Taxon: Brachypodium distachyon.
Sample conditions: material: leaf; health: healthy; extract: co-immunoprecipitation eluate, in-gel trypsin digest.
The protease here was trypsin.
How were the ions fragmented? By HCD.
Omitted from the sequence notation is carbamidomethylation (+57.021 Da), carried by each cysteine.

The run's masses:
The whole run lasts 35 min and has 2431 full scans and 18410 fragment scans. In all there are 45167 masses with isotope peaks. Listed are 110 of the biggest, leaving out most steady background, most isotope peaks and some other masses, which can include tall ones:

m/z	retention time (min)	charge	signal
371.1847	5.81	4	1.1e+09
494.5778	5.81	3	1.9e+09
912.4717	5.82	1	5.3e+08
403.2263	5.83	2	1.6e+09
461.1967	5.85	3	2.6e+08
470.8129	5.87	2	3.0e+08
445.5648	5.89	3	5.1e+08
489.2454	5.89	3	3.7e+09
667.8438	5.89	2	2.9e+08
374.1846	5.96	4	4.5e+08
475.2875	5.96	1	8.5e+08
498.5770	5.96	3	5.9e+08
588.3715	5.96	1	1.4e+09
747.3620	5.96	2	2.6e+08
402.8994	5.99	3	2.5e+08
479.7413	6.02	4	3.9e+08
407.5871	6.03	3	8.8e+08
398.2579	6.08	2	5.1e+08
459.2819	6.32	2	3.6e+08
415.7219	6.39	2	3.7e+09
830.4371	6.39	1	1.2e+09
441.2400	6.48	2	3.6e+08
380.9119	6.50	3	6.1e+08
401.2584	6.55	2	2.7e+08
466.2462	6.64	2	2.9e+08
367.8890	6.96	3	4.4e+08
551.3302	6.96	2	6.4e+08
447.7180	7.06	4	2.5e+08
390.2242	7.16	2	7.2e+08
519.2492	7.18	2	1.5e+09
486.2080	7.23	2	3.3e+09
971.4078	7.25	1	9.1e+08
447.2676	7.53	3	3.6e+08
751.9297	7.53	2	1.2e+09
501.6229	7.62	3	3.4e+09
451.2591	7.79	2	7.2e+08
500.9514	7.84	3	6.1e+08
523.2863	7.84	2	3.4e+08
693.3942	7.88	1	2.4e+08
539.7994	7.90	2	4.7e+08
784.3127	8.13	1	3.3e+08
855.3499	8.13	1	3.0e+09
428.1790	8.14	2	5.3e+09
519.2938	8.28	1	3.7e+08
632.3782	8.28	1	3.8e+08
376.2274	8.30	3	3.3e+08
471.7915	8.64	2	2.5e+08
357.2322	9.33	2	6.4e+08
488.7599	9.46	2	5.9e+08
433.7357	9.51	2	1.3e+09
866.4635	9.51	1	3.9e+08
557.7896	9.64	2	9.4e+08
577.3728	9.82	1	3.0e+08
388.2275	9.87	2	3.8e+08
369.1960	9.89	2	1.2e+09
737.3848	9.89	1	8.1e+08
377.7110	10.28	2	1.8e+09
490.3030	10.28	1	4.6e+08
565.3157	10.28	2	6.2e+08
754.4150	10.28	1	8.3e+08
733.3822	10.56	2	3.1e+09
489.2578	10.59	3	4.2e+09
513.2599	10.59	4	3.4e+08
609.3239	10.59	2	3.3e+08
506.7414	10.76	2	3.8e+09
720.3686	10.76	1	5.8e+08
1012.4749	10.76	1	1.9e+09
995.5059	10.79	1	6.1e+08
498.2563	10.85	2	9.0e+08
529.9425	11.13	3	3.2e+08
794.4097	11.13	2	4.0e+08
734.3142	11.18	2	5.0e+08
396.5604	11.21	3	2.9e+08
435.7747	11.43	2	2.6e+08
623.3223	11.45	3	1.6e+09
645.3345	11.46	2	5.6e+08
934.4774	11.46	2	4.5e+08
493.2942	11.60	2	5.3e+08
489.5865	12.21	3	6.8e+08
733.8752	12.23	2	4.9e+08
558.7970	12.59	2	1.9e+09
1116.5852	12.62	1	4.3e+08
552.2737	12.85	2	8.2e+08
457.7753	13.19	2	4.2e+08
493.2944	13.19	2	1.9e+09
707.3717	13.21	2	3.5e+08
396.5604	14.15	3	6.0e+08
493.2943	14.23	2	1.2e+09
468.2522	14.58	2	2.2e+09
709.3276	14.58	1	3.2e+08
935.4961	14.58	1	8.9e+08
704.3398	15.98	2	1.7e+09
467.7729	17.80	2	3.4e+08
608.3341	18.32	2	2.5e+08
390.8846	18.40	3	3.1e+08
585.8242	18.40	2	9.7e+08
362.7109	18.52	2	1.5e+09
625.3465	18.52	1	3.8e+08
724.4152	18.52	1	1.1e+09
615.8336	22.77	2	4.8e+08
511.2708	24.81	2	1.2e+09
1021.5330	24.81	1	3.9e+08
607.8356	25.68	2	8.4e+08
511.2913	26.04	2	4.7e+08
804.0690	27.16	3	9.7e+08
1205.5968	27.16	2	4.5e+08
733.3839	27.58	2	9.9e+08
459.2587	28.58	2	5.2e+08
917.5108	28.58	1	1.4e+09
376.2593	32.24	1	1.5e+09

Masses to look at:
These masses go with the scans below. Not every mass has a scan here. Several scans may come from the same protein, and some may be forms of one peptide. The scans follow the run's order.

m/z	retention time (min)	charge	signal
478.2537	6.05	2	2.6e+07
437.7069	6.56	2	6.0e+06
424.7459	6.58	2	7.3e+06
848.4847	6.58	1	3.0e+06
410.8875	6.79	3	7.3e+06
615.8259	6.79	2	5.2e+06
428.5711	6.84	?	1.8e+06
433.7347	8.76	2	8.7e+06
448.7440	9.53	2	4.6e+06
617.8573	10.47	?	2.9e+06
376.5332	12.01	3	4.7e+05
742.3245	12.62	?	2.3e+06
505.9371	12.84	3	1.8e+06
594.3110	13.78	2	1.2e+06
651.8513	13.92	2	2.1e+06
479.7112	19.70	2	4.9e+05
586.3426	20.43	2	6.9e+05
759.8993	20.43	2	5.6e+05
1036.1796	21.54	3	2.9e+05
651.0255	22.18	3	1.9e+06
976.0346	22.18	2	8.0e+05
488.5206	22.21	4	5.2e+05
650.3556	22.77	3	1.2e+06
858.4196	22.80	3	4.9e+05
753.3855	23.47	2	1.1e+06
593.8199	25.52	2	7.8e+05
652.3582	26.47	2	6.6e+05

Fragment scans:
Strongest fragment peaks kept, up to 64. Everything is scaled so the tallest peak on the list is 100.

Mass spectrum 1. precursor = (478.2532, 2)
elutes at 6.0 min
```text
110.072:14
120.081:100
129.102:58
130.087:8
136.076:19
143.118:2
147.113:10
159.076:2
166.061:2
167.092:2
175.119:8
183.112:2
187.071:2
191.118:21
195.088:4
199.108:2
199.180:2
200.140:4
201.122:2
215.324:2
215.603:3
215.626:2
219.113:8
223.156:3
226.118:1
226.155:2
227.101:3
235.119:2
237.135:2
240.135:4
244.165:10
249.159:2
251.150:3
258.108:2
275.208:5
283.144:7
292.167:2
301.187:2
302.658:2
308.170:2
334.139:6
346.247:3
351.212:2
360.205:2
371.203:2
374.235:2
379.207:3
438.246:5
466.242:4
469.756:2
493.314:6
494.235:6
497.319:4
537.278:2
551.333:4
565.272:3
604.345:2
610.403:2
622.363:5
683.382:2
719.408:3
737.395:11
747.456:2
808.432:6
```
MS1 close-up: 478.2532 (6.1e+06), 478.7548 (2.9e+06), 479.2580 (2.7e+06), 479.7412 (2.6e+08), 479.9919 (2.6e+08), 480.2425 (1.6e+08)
Best match: FADALGHPK, probability 0.99
Protein: Catalase (LOC100846426, I1HWC4)
Peaks accounted for: 110.07: immonium H; 120.08: immonium F; 129.10: y1-H2O; 130.09: y1-NH3; 147.11: y1; 159.08: internal AD-CO; 167.09: internal GH-CO; 187.07: internal AD; 191.12: a2; 195.09: internal GH; 219.11: b2; 226.16: y2-H2O; 235.12: internal HP; 244.17: y2; 258.11: internal ADA; 308.17: internal LGH; 334.14: b3; 379.21: internal ALGH; 438.25: y4; 551.33: y5; 622.36: y6; 737.40: y7; 808.43: y8

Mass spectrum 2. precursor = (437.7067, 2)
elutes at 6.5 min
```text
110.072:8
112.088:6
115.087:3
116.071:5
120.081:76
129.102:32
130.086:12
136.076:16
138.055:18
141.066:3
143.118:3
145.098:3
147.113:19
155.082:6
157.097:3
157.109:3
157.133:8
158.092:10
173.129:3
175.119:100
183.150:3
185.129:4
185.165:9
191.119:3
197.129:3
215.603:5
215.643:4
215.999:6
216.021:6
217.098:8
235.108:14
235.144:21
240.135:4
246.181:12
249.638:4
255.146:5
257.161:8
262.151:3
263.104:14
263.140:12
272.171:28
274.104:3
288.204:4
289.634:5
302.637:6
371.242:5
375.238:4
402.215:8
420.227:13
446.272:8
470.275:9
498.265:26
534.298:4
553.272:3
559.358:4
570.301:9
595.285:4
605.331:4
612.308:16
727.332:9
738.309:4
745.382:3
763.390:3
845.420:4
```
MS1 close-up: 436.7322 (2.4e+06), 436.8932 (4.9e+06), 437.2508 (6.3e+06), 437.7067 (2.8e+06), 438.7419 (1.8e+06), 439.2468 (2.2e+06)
Best match: FDNPEPR, probability 0.80
Protein: Lipoxygenase (LOC100832776, I1HYA9), if the peptide is right
Peaks accounted for: 112.09: immonium R-NH3; 120.08: immonium F; 157.11: y1-H2O; 158.09: y1-NH3; 175.12: y1; 235.11: a2; 249.64: y4++; 255.15: y2-NH3; 263.10: b2; 272.17: y2; 498.27: y4; 595.29: y5-NH3; 612.31: y5; 727.33: y6

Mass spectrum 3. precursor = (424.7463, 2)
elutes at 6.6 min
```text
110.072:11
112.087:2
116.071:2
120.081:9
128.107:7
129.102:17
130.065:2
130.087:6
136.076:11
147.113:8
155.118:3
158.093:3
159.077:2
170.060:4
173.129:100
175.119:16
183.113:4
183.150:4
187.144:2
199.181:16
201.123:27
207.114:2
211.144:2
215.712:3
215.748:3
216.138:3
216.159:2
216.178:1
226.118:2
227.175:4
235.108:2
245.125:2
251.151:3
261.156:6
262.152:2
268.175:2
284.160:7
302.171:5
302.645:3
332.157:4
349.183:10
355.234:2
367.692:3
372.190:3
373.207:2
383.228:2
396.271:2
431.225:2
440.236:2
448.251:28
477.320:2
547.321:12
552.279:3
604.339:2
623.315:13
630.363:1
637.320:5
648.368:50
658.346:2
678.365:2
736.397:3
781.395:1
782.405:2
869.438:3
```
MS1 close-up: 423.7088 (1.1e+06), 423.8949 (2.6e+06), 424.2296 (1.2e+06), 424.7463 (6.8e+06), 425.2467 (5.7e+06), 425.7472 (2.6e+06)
Best match: SITVVSSR, probability 0.99
Protein: peptidylprolyl isomerase (LOC100831262, I1HWE4)
Peaks accounted for: 112.09: immonium R-NH3; 158.09: y1-NH3; 173.13: a2; 175.12: y1; 183.11: b2-H2O; 201.12: b2; 245.13: y2-NH3; 262.15: y2; 284.16: b3-H2O; 302.17: b3; 332.16: y3-NH3; 349.18: y3; 373.21: internal VVSS; 383.23: b4-H2O; 431.23: y4-NH3; 448.25: y4; 547.32: y5; 630.36: y6-H2O; 648.37: y6

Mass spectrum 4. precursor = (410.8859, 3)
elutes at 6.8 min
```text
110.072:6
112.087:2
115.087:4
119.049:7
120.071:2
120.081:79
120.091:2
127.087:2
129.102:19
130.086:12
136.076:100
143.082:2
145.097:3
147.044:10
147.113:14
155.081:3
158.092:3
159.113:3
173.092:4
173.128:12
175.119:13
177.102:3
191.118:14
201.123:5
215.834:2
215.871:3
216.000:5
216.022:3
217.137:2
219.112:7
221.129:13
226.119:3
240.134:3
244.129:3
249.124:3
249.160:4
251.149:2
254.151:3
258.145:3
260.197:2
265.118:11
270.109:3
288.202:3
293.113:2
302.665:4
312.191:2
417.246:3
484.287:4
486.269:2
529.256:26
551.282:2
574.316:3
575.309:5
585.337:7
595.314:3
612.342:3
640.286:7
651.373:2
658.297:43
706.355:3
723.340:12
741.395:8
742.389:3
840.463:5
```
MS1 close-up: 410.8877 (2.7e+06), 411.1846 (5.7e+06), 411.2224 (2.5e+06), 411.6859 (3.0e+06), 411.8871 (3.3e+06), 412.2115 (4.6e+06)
Best match: FAATVEQSHLK, probability 0.90
Protein: Phosphatase PP2A regulatory subunit A/Splicing factor 3B subunit 1-like HEAT repeat domain-containing protein (LOC100831472, I1IIW4)
Peaks accounted for: 110.07: immonium H; 120.08: immonium F; 129.10: y1-H2O; 130.09: y1-NH3; 147.11: y1; 191.12: a2; 219.11: b2; 226.12: internal AAT-H2O; 244.13: internal AAT; 260.20: y2; 484.29: y4; 595.31: y5-NH3; 612.34: y5; 741.40: y6; 840.46: y7

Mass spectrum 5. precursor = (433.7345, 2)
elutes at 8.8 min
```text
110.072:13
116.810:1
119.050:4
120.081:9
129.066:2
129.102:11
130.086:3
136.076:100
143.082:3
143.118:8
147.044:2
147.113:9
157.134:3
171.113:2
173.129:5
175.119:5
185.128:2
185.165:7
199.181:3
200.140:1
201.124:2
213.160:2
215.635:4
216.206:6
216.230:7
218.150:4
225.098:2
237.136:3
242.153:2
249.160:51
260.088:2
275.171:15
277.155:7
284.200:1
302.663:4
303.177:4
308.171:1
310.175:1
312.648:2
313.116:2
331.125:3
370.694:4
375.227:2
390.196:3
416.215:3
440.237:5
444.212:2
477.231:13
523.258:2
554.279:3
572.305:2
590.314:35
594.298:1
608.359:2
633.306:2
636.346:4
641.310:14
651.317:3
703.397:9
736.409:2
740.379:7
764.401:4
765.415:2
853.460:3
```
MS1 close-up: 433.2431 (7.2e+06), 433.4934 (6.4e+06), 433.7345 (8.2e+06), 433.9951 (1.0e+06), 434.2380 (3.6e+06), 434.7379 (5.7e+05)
Best match: no confident match

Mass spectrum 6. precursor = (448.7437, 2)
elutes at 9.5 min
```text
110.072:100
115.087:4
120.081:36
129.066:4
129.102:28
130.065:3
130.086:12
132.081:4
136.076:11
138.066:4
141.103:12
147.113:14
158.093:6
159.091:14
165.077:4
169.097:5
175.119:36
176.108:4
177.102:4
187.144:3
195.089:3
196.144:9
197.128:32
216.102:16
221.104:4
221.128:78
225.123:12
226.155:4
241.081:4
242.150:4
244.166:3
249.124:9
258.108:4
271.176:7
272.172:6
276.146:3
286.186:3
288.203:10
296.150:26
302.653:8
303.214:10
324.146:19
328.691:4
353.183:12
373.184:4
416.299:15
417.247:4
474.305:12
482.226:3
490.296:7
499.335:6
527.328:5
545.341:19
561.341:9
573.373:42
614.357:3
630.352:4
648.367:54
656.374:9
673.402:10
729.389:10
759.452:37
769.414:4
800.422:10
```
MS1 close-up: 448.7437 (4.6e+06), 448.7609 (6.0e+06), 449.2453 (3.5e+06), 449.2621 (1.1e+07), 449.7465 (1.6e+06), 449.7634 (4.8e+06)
Best match: TFSATTLR, probability 0.90
Protein: Lipoxygenase (LOC100832776, I1HYA9)
Peaks accounted for: 120.08: immonium F; 158.09: y1-NH3; 175.12: y1; 221.13: a2; 249.12: b2; 271.18: y2-NH3; 288.20: y2; 490.30: y4; 561.34: y5; 630.35: y6-H2O; 648.37: y6

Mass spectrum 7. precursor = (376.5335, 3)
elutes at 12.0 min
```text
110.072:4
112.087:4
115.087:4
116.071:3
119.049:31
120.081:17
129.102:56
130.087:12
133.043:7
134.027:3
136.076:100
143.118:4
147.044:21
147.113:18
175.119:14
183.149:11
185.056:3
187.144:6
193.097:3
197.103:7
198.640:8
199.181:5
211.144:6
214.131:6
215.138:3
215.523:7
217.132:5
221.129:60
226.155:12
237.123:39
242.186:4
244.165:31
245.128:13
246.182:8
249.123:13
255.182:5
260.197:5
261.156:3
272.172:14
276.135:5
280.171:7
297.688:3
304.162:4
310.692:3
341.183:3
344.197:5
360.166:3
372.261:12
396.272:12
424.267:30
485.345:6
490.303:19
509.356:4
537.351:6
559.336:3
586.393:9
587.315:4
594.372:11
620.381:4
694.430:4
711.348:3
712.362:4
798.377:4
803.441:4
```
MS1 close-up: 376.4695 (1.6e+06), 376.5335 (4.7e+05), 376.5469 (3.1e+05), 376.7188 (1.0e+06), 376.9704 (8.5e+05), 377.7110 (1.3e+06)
Best match: [Acetyl]-GSSPHVNFLK, probability 0.45
Protein: 3-ketoacyl-CoA synthase (LOC100837673, I1HNC1), if the peptide is right
Peaks accounted for: 110.07: immonium H; 120.08: immonium F; 129.10: y1-H2O; 130.09: y1-NH3; 147.11: y1; 242.19: y2-H2O; 260.20: y2; 261.16: y4++; 310.69: y5++; 620.38: y5
Likely interfering peptide: YGRPLLGCTIKPK (4+, m/z 376.47): 244.17: y2; 372.26: y3; 485.35: y4; 586.39: y5; 803.44: y7

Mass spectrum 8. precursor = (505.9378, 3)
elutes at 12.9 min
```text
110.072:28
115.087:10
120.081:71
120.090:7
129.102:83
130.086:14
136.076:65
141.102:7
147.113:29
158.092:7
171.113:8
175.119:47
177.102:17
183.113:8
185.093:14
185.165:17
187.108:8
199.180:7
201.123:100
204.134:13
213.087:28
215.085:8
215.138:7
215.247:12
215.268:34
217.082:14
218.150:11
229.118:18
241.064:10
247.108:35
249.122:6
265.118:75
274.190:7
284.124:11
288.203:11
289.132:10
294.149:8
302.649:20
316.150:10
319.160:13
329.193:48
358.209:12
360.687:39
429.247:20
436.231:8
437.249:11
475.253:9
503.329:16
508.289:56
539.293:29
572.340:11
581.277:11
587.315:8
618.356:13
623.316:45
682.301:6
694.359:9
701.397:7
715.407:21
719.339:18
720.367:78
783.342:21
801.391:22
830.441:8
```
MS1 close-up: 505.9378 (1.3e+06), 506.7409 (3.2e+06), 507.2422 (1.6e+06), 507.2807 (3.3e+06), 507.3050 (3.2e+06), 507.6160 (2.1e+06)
Best match: RPAVDFDPDSLRK, probability 0.99
Protein: Uncharacterized protein (LOC100840963, I1IV18)
Peaks accounted for: 120.08: immonium F; 129.10: y1-H2O; 130.09: y1-NH3; 147.11: y1; 358.21: y6++; 503.33: y4; 539.29: b5; 618.36: y5; 623.32: y11-NH3++; 715.41: y6; 801.39: b7; 830.44: y7

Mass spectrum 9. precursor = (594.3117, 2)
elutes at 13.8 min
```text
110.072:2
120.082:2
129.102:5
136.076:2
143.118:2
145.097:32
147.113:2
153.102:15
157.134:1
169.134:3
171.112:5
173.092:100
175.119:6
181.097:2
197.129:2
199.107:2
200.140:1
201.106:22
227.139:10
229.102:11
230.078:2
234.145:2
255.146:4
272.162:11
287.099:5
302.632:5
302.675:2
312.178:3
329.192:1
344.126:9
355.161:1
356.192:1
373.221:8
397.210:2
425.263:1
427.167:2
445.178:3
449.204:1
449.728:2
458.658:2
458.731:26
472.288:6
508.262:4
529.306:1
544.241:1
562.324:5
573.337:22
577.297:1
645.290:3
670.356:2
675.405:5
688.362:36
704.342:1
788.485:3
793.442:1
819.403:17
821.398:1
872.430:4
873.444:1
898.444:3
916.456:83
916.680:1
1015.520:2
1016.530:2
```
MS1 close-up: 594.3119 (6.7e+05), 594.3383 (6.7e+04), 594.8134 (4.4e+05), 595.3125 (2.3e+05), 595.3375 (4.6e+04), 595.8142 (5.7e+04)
Best match: TAVPMDTVTPR, probability 0.99
Protein: Peroxidase (LOC100839855, I1H4A0)
Peaks accounted for: 143.12: internal AV-CO; 145.10: a2; 169.13: internal VP-CO; 171.11: internal AV; 173.09: b2; 175.12: y1; 181.10: internal TP-H2O; 197.13: internal VP; 199.11: internal TP; 201.11: internal PM-CO; 229.10: internal PM; 255.15: y2-NH3; 272.16: b3; 344.13: internal PMD; 356.19: y3-NH3; 373.22: y3; 445.18: internal PMDT; 449.73: y8-H2O++; 458.73: y8++; 472.29: y4; 508.26: y9++; 544.24: internal PMDTV; 573.34: y5; 645.29: internal PMDTVT; 670.36: y6-H2O; 688.36: y6; 819.40: y7; 898.44: b9-H2O; 916.46: b9; 1015.52: y9; 1016.53: y9 13C

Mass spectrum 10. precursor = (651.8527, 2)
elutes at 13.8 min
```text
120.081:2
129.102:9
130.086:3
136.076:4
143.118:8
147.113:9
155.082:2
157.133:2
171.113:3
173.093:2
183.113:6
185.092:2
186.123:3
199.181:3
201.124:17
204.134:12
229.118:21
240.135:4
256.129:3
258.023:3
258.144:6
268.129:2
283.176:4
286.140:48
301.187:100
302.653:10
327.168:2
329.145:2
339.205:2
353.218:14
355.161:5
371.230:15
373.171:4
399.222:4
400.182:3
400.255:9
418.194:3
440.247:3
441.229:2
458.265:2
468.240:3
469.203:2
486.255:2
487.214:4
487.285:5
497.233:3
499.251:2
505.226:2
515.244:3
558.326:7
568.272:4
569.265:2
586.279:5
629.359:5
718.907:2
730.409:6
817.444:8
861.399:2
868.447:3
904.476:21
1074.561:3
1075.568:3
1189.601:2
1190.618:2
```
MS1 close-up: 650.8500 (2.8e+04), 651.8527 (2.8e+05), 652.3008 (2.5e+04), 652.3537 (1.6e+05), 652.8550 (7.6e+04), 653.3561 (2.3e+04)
Best match: LDGLSSTAASVPGK, probability 0.99
Protein: Peroxidase (LOC100839855, I1H4A0)
Peaks accounted for: 129.10: y1-H2O; 130.09: y1-NH3; 143.12: internal GL-CO; 147.11: y1; 155.08: internal PG; 171.11: internal GL; 173.09: internal TA; 186.12: y2-H2O; 201.12: a2; 204.13: y2; 229.12: b2; 258.14: a3; 268.13: b3-H2O; 283.18: y3-H2O; 286.14: b3; 301.19: y3; 371.23: a4; 373.17: internal DGLS; 399.22: b4; 400.26: y4; 468.24: b5-H2O; 486.26: b5; 487.29: y5; 558.33: y6; 629.36: y7; 730.41: y8; 817.44: y9; 904.48: y10; 1189.60: y13

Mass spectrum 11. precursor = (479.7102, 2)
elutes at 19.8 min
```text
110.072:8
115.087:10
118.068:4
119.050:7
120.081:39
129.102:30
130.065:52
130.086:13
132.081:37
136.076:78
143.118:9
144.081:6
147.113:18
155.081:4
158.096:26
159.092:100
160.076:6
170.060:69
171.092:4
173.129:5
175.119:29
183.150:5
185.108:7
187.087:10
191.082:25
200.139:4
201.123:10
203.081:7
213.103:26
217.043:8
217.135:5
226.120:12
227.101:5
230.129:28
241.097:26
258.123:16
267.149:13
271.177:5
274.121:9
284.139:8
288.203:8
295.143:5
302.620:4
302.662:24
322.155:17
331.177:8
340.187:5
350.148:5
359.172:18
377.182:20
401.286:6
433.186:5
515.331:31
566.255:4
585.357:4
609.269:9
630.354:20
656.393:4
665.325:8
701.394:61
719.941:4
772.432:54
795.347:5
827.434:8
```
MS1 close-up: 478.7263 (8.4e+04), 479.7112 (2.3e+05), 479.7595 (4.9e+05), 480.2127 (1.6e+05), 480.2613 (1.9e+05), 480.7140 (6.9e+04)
Best match: not identified
Some peaks fit a peptide that may have been co-isolated: WAADNLLR (2+, m/z 479.76): 175.12: y1; 258.12: b2; 288.20: y2; 401.29: y3; 515.33: y4; 630.35: y5; 701.39: y6; 772.43: y7

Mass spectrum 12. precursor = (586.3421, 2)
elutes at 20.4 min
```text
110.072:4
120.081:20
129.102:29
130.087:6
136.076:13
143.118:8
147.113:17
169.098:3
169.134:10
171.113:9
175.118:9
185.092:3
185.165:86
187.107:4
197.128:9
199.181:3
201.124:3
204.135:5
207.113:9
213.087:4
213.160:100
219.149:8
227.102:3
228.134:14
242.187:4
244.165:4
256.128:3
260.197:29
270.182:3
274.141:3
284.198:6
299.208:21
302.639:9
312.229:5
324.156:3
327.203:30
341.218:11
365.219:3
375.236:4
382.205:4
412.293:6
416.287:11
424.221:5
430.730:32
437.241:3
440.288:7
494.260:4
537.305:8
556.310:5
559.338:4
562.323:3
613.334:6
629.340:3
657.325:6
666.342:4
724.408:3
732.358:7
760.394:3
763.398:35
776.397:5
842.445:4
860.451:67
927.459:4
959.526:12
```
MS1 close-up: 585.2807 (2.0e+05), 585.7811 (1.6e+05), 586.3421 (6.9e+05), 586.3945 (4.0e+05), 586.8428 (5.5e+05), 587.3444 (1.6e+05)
Best match: VIVPPELGYGK, probability 0.99
Protein: peptidylprolyl isomerase (LOC100831262, I1HWE4)
Peaks accounted for: 129.10: y1-H2O; 130.09: y1-NH3; 136.08: immonium Y; 143.12: internal LG-CO; 147.11: y1; 169.13: internal VP-CO; 171.11: internal LG; 185.17: a2; 187.11: y2-NH3; 197.13: internal VP; 204.14: y2; 213.16: b2; 227.10: internal PE; 312.23: b3; 324.16: internal PPE; 382.21: y7++; 424.22: y4; 430.73: y8++; 437.24: internal PPEL; 494.26: internal PPELG; 537.31: y5; 657.33: internal PPELGY; 666.34: y6; 763.40: y7; 842.45: y8-H2O; 860.45: y8; 959.53: y9

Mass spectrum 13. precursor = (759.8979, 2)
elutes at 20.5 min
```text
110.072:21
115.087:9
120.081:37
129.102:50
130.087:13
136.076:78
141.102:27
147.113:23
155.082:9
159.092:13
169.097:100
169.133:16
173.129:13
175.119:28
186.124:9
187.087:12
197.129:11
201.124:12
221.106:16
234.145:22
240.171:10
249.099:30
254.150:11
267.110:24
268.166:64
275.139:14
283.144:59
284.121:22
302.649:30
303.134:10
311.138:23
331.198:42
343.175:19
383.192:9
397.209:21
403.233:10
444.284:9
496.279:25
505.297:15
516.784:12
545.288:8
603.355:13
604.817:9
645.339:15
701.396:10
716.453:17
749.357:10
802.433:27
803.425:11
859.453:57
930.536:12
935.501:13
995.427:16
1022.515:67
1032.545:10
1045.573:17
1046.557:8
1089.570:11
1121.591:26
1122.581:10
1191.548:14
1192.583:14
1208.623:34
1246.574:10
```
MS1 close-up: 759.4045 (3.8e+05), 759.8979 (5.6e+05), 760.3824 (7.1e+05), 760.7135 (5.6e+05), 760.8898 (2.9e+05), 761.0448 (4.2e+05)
Best match: LDPAVYGPAESALSK via the M+1 peak, probability 0.99
Protein: Lipoxygenase (LOC100832776, I1HYA9)
Peaks accounted for: 129.10: y1-H2O; 130.09: y1-NH3; 136.08: immonium Y; 147.11: y1; 201.12: a2; 234.15: y2; 268.17: internal PAV; 383.19: internal DPAV; 397.21: b4; 496.28: b5; 505.30: y5; 645.34: y13++; 802.43: y8; 859.45: y9; 1022.52: y10; 1121.59: y11

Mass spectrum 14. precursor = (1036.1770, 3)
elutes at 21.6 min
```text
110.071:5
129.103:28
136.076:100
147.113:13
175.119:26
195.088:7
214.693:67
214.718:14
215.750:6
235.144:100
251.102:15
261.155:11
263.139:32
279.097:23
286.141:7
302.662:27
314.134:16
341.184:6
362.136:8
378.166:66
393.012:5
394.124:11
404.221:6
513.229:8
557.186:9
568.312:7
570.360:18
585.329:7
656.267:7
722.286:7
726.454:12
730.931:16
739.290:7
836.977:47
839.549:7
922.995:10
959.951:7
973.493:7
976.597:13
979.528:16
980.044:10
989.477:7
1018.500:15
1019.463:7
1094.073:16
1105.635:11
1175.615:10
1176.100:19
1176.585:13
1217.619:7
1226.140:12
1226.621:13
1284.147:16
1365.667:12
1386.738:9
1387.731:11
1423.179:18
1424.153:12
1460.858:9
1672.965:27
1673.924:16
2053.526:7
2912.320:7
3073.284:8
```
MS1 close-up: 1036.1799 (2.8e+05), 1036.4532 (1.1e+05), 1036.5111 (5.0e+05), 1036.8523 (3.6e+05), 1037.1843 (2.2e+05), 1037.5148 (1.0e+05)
Best match: VYDYDTYNDLGDPDKNIEHLRPVLGGK, probability 0.99
Protein: Lipoxygenase (LOC100832776, I1HYA9)
Peaks accounted for: 110.07: immonium H; 129.10: y1-H2O; 136.08: immonium Y; 147.11: y1; 235.14: a2; 251.10: internal YD-CO; 261.16: y3; 263.14: b2; 279.10: internal YD; 286.14: internal DLG; 341.18: internal PDK; 378.17: b3; 394.12: internal DYD; 557.19: internal YDYD; 568.31: internal PDKNI; 570.36: y6; 656.27: b5; 726.45: y7; 730.93: y13++; 739.29: b6-H2O; 836.98: y15++; 839.55: y8; 923.00: y17++; 976.60: y9; 979.53: y18++; 1094.07: y20++; 1105.64: y10; 1175.62: y21++; 1217.62: y22-NH3++; 1226.14: y22++; 1460.86: y13; 1672.97: y15

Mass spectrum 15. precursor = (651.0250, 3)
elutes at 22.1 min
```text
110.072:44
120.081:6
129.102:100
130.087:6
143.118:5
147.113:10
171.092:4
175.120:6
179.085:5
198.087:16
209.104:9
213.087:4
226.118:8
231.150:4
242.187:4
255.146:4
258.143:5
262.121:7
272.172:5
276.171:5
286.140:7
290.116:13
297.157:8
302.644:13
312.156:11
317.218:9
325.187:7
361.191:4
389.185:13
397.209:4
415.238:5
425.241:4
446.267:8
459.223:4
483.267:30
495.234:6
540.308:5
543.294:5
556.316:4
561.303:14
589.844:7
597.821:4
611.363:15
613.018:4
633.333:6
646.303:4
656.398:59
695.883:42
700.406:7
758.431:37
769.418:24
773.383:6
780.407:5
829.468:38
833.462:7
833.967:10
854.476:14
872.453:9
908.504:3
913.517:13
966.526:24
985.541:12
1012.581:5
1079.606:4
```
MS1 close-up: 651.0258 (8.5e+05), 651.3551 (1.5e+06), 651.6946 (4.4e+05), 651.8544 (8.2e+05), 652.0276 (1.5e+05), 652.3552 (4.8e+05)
Best match: DGIKFPDVIHAFKPNPR, probability 0.99
Protein: Catalase (LOC100846426, I1HWC4)
Peaks accounted for: 110.07: immonium H; 120.08: immonium F; 175.12: y1; 209.10: internal HA; 213.09: internal PD; 242.19: internal IK; 255.15: y2-NH3; 258.14: a3; 272.17: y2; 276.17: internal KF; 286.14: b3; 312.16: internal PDV; 397.21: b4-NH3; 415.24: y7++; 425.24: internal PDVI; 459.22: internal FPDV; 483.27: y4; 540.31: y9++; 543.29: b5-H2O; 561.30: b5; 589.84: y10++; 611.36: y5; 633.33: internal PDVIHA; 695.88: y12++; 758.43: y6; 769.42: y13++; 773.38: b7; 829.47: y7; 833.46: y14++; 833.97: y14++ 13C; 872.45: b8; 966.53: y8; 985.54: b9; 1079.61: y9

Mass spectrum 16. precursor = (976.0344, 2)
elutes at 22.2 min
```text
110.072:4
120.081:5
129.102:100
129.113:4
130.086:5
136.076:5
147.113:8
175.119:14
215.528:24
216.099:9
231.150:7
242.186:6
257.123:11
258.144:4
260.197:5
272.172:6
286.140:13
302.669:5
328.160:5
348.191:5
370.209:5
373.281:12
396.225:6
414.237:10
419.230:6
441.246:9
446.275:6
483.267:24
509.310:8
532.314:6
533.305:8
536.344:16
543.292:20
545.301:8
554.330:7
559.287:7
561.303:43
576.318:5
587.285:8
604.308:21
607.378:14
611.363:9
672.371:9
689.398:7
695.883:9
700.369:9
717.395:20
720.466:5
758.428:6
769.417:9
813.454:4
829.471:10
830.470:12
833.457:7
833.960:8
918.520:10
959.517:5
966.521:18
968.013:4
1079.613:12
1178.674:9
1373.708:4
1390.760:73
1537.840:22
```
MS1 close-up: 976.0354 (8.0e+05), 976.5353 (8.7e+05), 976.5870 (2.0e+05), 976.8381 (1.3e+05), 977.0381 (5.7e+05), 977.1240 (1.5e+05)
Same neutral mass as scan 15, in a different charge state and at about the same time. Shared peaks include scan 15's y5, y6, y7, y8, y9, y12++, y13++ and y14++.
Best match: DGIKFPDVIHAFKPNPR, probability 0.99
Protein: Catalase (LOC100846426, I1HWC4)
Peaks accounted for: 110.07: immonium H; 120.08: immonium F; 129.11: immonium R; 175.12: y1; 242.19: internal IK; 258.14: a3; 272.17: y2; 286.14: b3; 396.23: b4-H2O; 414.24: b4; 446.28: internal GIKF; 483.27: y4; 533.31: a5; 543.29: b5-H2O; 561.30: b5; 611.36: y5; 695.88: y12++; 758.43: y6; 769.42: y13++; 829.47: y7; 833.46: y14++; 833.96: y14++ 13C; 918.52: y16++; 966.52: y8; 1079.61: y9; 1178.67: y10; 1390.76: y12; 1537.84: y13

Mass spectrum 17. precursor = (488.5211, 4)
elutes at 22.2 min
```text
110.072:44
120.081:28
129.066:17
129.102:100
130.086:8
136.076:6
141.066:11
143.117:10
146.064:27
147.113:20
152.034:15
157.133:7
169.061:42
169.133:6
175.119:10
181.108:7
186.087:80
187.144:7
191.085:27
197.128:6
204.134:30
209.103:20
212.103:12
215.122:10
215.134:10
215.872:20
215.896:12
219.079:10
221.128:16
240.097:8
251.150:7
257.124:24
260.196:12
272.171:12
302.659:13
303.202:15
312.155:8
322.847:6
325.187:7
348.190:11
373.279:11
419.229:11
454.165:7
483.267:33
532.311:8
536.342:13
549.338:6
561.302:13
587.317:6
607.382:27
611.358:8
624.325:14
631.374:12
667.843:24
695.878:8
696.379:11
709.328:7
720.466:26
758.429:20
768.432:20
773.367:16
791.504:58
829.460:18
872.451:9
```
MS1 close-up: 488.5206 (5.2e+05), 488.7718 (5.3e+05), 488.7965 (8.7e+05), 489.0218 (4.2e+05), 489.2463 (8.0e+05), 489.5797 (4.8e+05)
Same neutral mass as scan 16, at another charge and at about the same time. Recurring here: that scan's b5, y1, y2, y4, y5, y6, y7 and y12++.
Best match: DGIKFPDVIHAFKPNPR, probability 0.99
Protein: Catalase (LOC100846426, I1HWC4)
Peaks accounted for: 110.07: immonium H; 120.08: immonium F; 175.12: y1; 272.17: y2; 322.85: y8+++; 483.27: y4; 561.30: b5; 611.36: y5; 695.88: y12++; 696.38: y12++ 13C; 758.43: y6; 829.46: y7; 872.45: b8
Likely interfering peptide: GQALAYLLK (2+, m/z 488.80): 147.11: y1; 186.09: b2; 257.12: b3; 260.20: y2; 373.28: y3; 536.34: y4; 607.38: y5; 720.47: y6; 791.50: y7

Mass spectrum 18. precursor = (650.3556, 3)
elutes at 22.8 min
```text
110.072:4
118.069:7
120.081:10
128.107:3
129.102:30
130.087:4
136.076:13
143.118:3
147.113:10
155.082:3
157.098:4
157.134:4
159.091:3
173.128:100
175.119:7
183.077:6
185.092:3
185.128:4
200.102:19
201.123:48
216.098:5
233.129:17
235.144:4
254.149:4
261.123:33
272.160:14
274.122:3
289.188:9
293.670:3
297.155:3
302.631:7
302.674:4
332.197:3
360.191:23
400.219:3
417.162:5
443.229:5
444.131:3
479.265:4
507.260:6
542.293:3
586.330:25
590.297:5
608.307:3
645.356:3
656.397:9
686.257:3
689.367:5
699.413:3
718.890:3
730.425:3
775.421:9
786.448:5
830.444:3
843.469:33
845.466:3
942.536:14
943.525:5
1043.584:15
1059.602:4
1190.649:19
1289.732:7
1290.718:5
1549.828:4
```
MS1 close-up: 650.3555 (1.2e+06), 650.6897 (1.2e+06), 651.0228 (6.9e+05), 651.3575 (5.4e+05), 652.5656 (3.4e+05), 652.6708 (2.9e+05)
Best match: SIAQPYVFTVGSLPGKER, probability 0.99
Protein: peptidylprolyl isomerase (LOC100831262, I1HWE4)
Peaks accounted for: 120.08: immonium F; 129.10: internal VG-CO; 136.08: immonium Y; 155.08: internal PG; 157.10: internal VG; 157.13: internal IA-CO; 173.13: a2; 175.12: y1; 185.13: internal IA; 200.10: internal AQ; 201.12: b2; 233.13: internal PY-CO; 254.15: b3-H2O; 261.12: internal PY; 272.16: b3; 293.67: y5++; 297.16: internal AQP; 360.19: internal PYV; 400.22: b4; 479.27: b5-H2O; 507.26: internal PYVF; 586.33: y5; 608.31: internal PYVFT; 699.41: y6; 775.42: y14++; 786.45: y7; 830.44: y15-H2O++; 843.47: y8; 942.54: y9; 1043.58: y10; 1190.65: y11; 1549.83: y14

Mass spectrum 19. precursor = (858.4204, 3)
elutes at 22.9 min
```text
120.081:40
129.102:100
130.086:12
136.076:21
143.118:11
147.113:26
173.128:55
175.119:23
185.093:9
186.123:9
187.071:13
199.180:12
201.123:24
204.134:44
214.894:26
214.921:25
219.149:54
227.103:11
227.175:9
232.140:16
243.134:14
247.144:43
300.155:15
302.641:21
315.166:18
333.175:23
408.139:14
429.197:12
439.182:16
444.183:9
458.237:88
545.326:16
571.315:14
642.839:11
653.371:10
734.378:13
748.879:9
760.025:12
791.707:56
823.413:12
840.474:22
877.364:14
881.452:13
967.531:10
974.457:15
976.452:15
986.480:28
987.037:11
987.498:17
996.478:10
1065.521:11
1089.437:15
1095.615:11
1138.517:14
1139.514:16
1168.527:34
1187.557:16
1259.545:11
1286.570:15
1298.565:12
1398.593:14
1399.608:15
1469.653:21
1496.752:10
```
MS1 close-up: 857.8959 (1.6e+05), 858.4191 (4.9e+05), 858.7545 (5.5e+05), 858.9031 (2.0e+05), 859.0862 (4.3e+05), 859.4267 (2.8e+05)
Best match: TVPPEDYSSTPDGLKYYDLVEGK, probability 0.90
Protein: peptidylprolyl isomerase (LOC100831262, I1HWE4)
Peaks accounted for: 129.10: y1-H2O; 130.09: y1-NH3; 136.08: immonium Y; 147.11: y1; 173.13: a2; 186.12: y2-H2O; 201.12: b2; 204.13: y2; 315.17: y3-H2O; 333.18: y3; 408.14: internal EDY; 439.18: internal PPED; 545.33: y5; 642.84: y11++; 748.88: y13++; 791.71: y21+++; 823.41: y7; 986.48: y8; 1138.52: y20++; 1496.75: y13

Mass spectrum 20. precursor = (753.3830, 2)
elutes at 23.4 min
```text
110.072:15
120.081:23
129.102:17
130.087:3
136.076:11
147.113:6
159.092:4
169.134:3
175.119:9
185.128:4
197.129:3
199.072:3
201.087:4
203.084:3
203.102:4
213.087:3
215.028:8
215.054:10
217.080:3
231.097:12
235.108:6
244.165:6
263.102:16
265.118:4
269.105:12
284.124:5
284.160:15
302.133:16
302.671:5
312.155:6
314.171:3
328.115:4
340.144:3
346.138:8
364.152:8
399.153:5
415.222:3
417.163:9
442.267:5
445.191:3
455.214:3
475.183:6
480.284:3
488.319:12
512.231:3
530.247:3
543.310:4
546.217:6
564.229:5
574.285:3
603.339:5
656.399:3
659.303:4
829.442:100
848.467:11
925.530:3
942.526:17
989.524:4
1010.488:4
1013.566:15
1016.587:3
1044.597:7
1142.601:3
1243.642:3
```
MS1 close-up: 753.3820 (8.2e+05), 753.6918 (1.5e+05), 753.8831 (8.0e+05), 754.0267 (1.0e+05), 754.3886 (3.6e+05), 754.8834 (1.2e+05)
Best match: FDTEALPEDLVTR, probability 0.99
Protein: Lipoxygenase (LOC100832776, I1HYA9)
Peaks accounted for: 120.08: immonium F; 175.12: y1; 185.13: internal AL; 199.07: internal DT-H2O; 201.09: internal EA; 203.10: internal TE-CO; 213.09: internal TE-H2O; 217.08: internal DT; 231.10: internal TE; 235.11: a2; 263.10: b2; 284.12: internal TEA-H2O; 302.13: internal TEA; 314.17: internal EAL; 346.14: b3-H2O; 364.15: b3; 415.22: y7++; 417.16: internal DTEA; 455.21: internal LPED; 475.18: b4-H2O; 488.32: y4; 546.22: b5-H2O; 564.23: b5; 603.34: y5; 659.30: b6-H2O; 829.44: y7; 942.53: y8; 1013.57: y9; 1142.60: y10; 1243.64: y11

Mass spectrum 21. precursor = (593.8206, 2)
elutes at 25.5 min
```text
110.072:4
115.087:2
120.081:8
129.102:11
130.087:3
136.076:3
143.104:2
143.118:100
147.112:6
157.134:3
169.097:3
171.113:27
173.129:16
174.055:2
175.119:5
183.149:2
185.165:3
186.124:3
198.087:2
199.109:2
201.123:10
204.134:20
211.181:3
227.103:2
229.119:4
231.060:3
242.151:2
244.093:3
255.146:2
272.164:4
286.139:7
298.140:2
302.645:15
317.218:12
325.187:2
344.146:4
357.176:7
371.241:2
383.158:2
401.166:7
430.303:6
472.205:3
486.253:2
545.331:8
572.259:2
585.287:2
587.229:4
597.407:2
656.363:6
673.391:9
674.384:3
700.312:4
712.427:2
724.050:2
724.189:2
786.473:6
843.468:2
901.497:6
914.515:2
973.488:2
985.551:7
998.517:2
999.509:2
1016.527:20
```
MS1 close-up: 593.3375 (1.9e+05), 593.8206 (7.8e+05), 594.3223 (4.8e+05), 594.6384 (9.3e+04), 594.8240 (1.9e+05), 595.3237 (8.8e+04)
Best match: GIDDLQDLLGK, probability 0.99
Protein: Lipoxygenase (LOC100832776, I1HYA9)
Peaks accounted for: 129.10: y1-H2O; 130.09: y1-NH3; 143.12: a2; 147.11: y1; 171.11: b2; 186.12: y2-H2O; 201.12: internal ID-CO; 204.13: y2; 229.12: internal ID; 231.06: internal DD; 242.15: internal LQ; 244.09: internal QD; 286.14: b3; 317.22: y3; 344.15: internal IDD; 357.18: internal DLQ; 383.16: b4-H2O; 401.17: b4; 430.30: y4; 472.21: internal DDLQ; 545.33: y5; 656.36: y6-NH3; 673.39: y6; 786.47: y7; 901.50: y8; 998.52: y9-H2O; 999.51: y9-NH3; 1016.53: y9

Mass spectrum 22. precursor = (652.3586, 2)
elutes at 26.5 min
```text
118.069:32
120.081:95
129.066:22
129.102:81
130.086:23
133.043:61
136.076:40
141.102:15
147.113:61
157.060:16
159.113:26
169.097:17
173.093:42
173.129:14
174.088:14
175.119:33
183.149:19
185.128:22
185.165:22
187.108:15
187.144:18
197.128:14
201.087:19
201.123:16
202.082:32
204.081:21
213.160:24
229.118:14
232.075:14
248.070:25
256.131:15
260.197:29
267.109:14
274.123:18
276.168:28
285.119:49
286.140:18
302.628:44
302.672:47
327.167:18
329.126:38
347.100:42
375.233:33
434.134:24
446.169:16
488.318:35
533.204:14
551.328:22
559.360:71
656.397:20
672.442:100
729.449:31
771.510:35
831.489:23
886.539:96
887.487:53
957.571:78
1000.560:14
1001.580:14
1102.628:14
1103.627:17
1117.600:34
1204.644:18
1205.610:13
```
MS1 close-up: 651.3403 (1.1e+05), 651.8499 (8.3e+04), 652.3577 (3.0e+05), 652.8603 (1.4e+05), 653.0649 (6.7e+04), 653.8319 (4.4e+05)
Best match: VSCADVLALVTR, probability 0.99
Protein: Peroxidase (LOC100839855, I1H4A0)
Peaks accounted for: 133.04: immonium C(cam); 159.11: a2; 169.10: b2-H2O; 175.12: y1; 187.11: b2; 276.17: y2; 286.14: internal ADV; 329.13: b3-H2O; 347.10: internal CAD; 375.23: y3; 434.13: internal SCAD; 446.17: internal CADV; 488.32: y4; 533.20: b5; 559.36: y5; 672.44: y6; 771.51: y7; 886.54: y8; 957.57: y9; 1117.60: y10; 1204.64: y11

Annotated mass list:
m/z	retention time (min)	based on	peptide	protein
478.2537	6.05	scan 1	FADALGHPK	Catalase (I1HWC4)
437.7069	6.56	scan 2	FDNPEPR (uncertain)	Lipoxygenase (I1HYA9), if the peptide is right
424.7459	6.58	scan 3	SITVVSSR	peptidylprolyl isomerase (I1HWE4)
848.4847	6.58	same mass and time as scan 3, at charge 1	SITVVSSR	peptidylprolyl isomerase (I1HWE4)
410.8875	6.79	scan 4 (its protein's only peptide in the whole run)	FAATVEQSHLK	Phosphatase PP2A regulatory subunit A/Splicing factor 3B subunit 1-like HEAT repeat domain-containing protein (I1IIW4) (rests on one peptide)
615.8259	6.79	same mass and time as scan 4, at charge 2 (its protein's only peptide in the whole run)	FAATVEQSHLK	Phosphatase PP2A regulatory subunit A/Splicing factor 3B subunit 1-like HEAT repeat domain-containing protein (I1IIW4) (rests on one peptide)
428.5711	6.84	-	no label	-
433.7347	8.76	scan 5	no label	-
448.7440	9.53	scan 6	TFSATTLR	Lipoxygenase (I1HYA9)
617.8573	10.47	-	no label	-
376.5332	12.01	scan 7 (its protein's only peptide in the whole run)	[Acetyl]-GSSPHVNFLK (only a guess)	3-ketoacyl-CoA synthase (I1HNC1), if the peptide is right (rests on one peptide)
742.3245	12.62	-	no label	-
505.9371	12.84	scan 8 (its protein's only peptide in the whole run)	RPAVDFDPDSLRK	Uncharacterized protein (I1IV18) (rests on one peptide)
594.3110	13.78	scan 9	TAVPMDTVTPR	Peroxidase (I1H4A0)
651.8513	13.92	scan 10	LDGLSSTAASVPGK	Peroxidase (I1H4A0)
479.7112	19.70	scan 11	no label	-
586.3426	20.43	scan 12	VIVPPELGYGK	peptidylprolyl isomerase (I1HWE4)
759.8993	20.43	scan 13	LDPAVYGPAESALSK via the M+1 peak	Lipoxygenase (I1HYA9)
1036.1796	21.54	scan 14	VYDYDTYNDLGDPDKNIEHLRPVLGGK	Lipoxygenase (I1HYA9)
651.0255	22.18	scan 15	DGIKFPDVIHAFKPNPR	Catalase (I1HWC4)
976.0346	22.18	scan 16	DGIKFPDVIHAFKPNPR	Catalase (I1HWC4)
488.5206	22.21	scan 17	DGIKFPDVIHAFKPNPR	Catalase (I1HWC4)
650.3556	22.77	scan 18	SIAQPYVFTVGSLPGKER	peptidylprolyl isomerase (I1HWE4)
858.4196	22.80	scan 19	TVPPEDYSSTPDGLKYYDLVEGK	peptidylprolyl isomerase (I1HWE4)
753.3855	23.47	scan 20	FDTEALPEDLVTR	Lipoxygenase (I1HYA9)
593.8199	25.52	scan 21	GIDDLQDLLGK	Lipoxygenase (I1HYA9)
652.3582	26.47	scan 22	VSCADVLALVTR	Peroxidase (I1H4A0)

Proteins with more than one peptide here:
- Scans 1, 15, 16 and 17: 2 peptides of Catalase (LOC100846426, I1HWC4). These scans cover residues 147-163 and 454-462 of its 496 residues.
- Scans 3, 12, 18 and 19: 4 peptides of peptidylprolyl isomerase (LOC100831262, I1HWE4). These scans cover residues 75-97, 117-124, 134-151 and 190-200 of its 227 residues.
- Scans 6, 13, 14, 20 and 21: 5 peptides of Lipoxygenase (LOC100832776, I1HYA9). These scans cover residues 89-99, 237-263, 306-313, 426-440 and 635-647 of its 897 residues. Scan 2 may belong here too.
- Scans 9, 10 and 22: 3 peptides of Peroxidase (LOC100839855, I1H4A0). These scans cover residues 127-138, 156-169 and 243-253 of its 329 residues.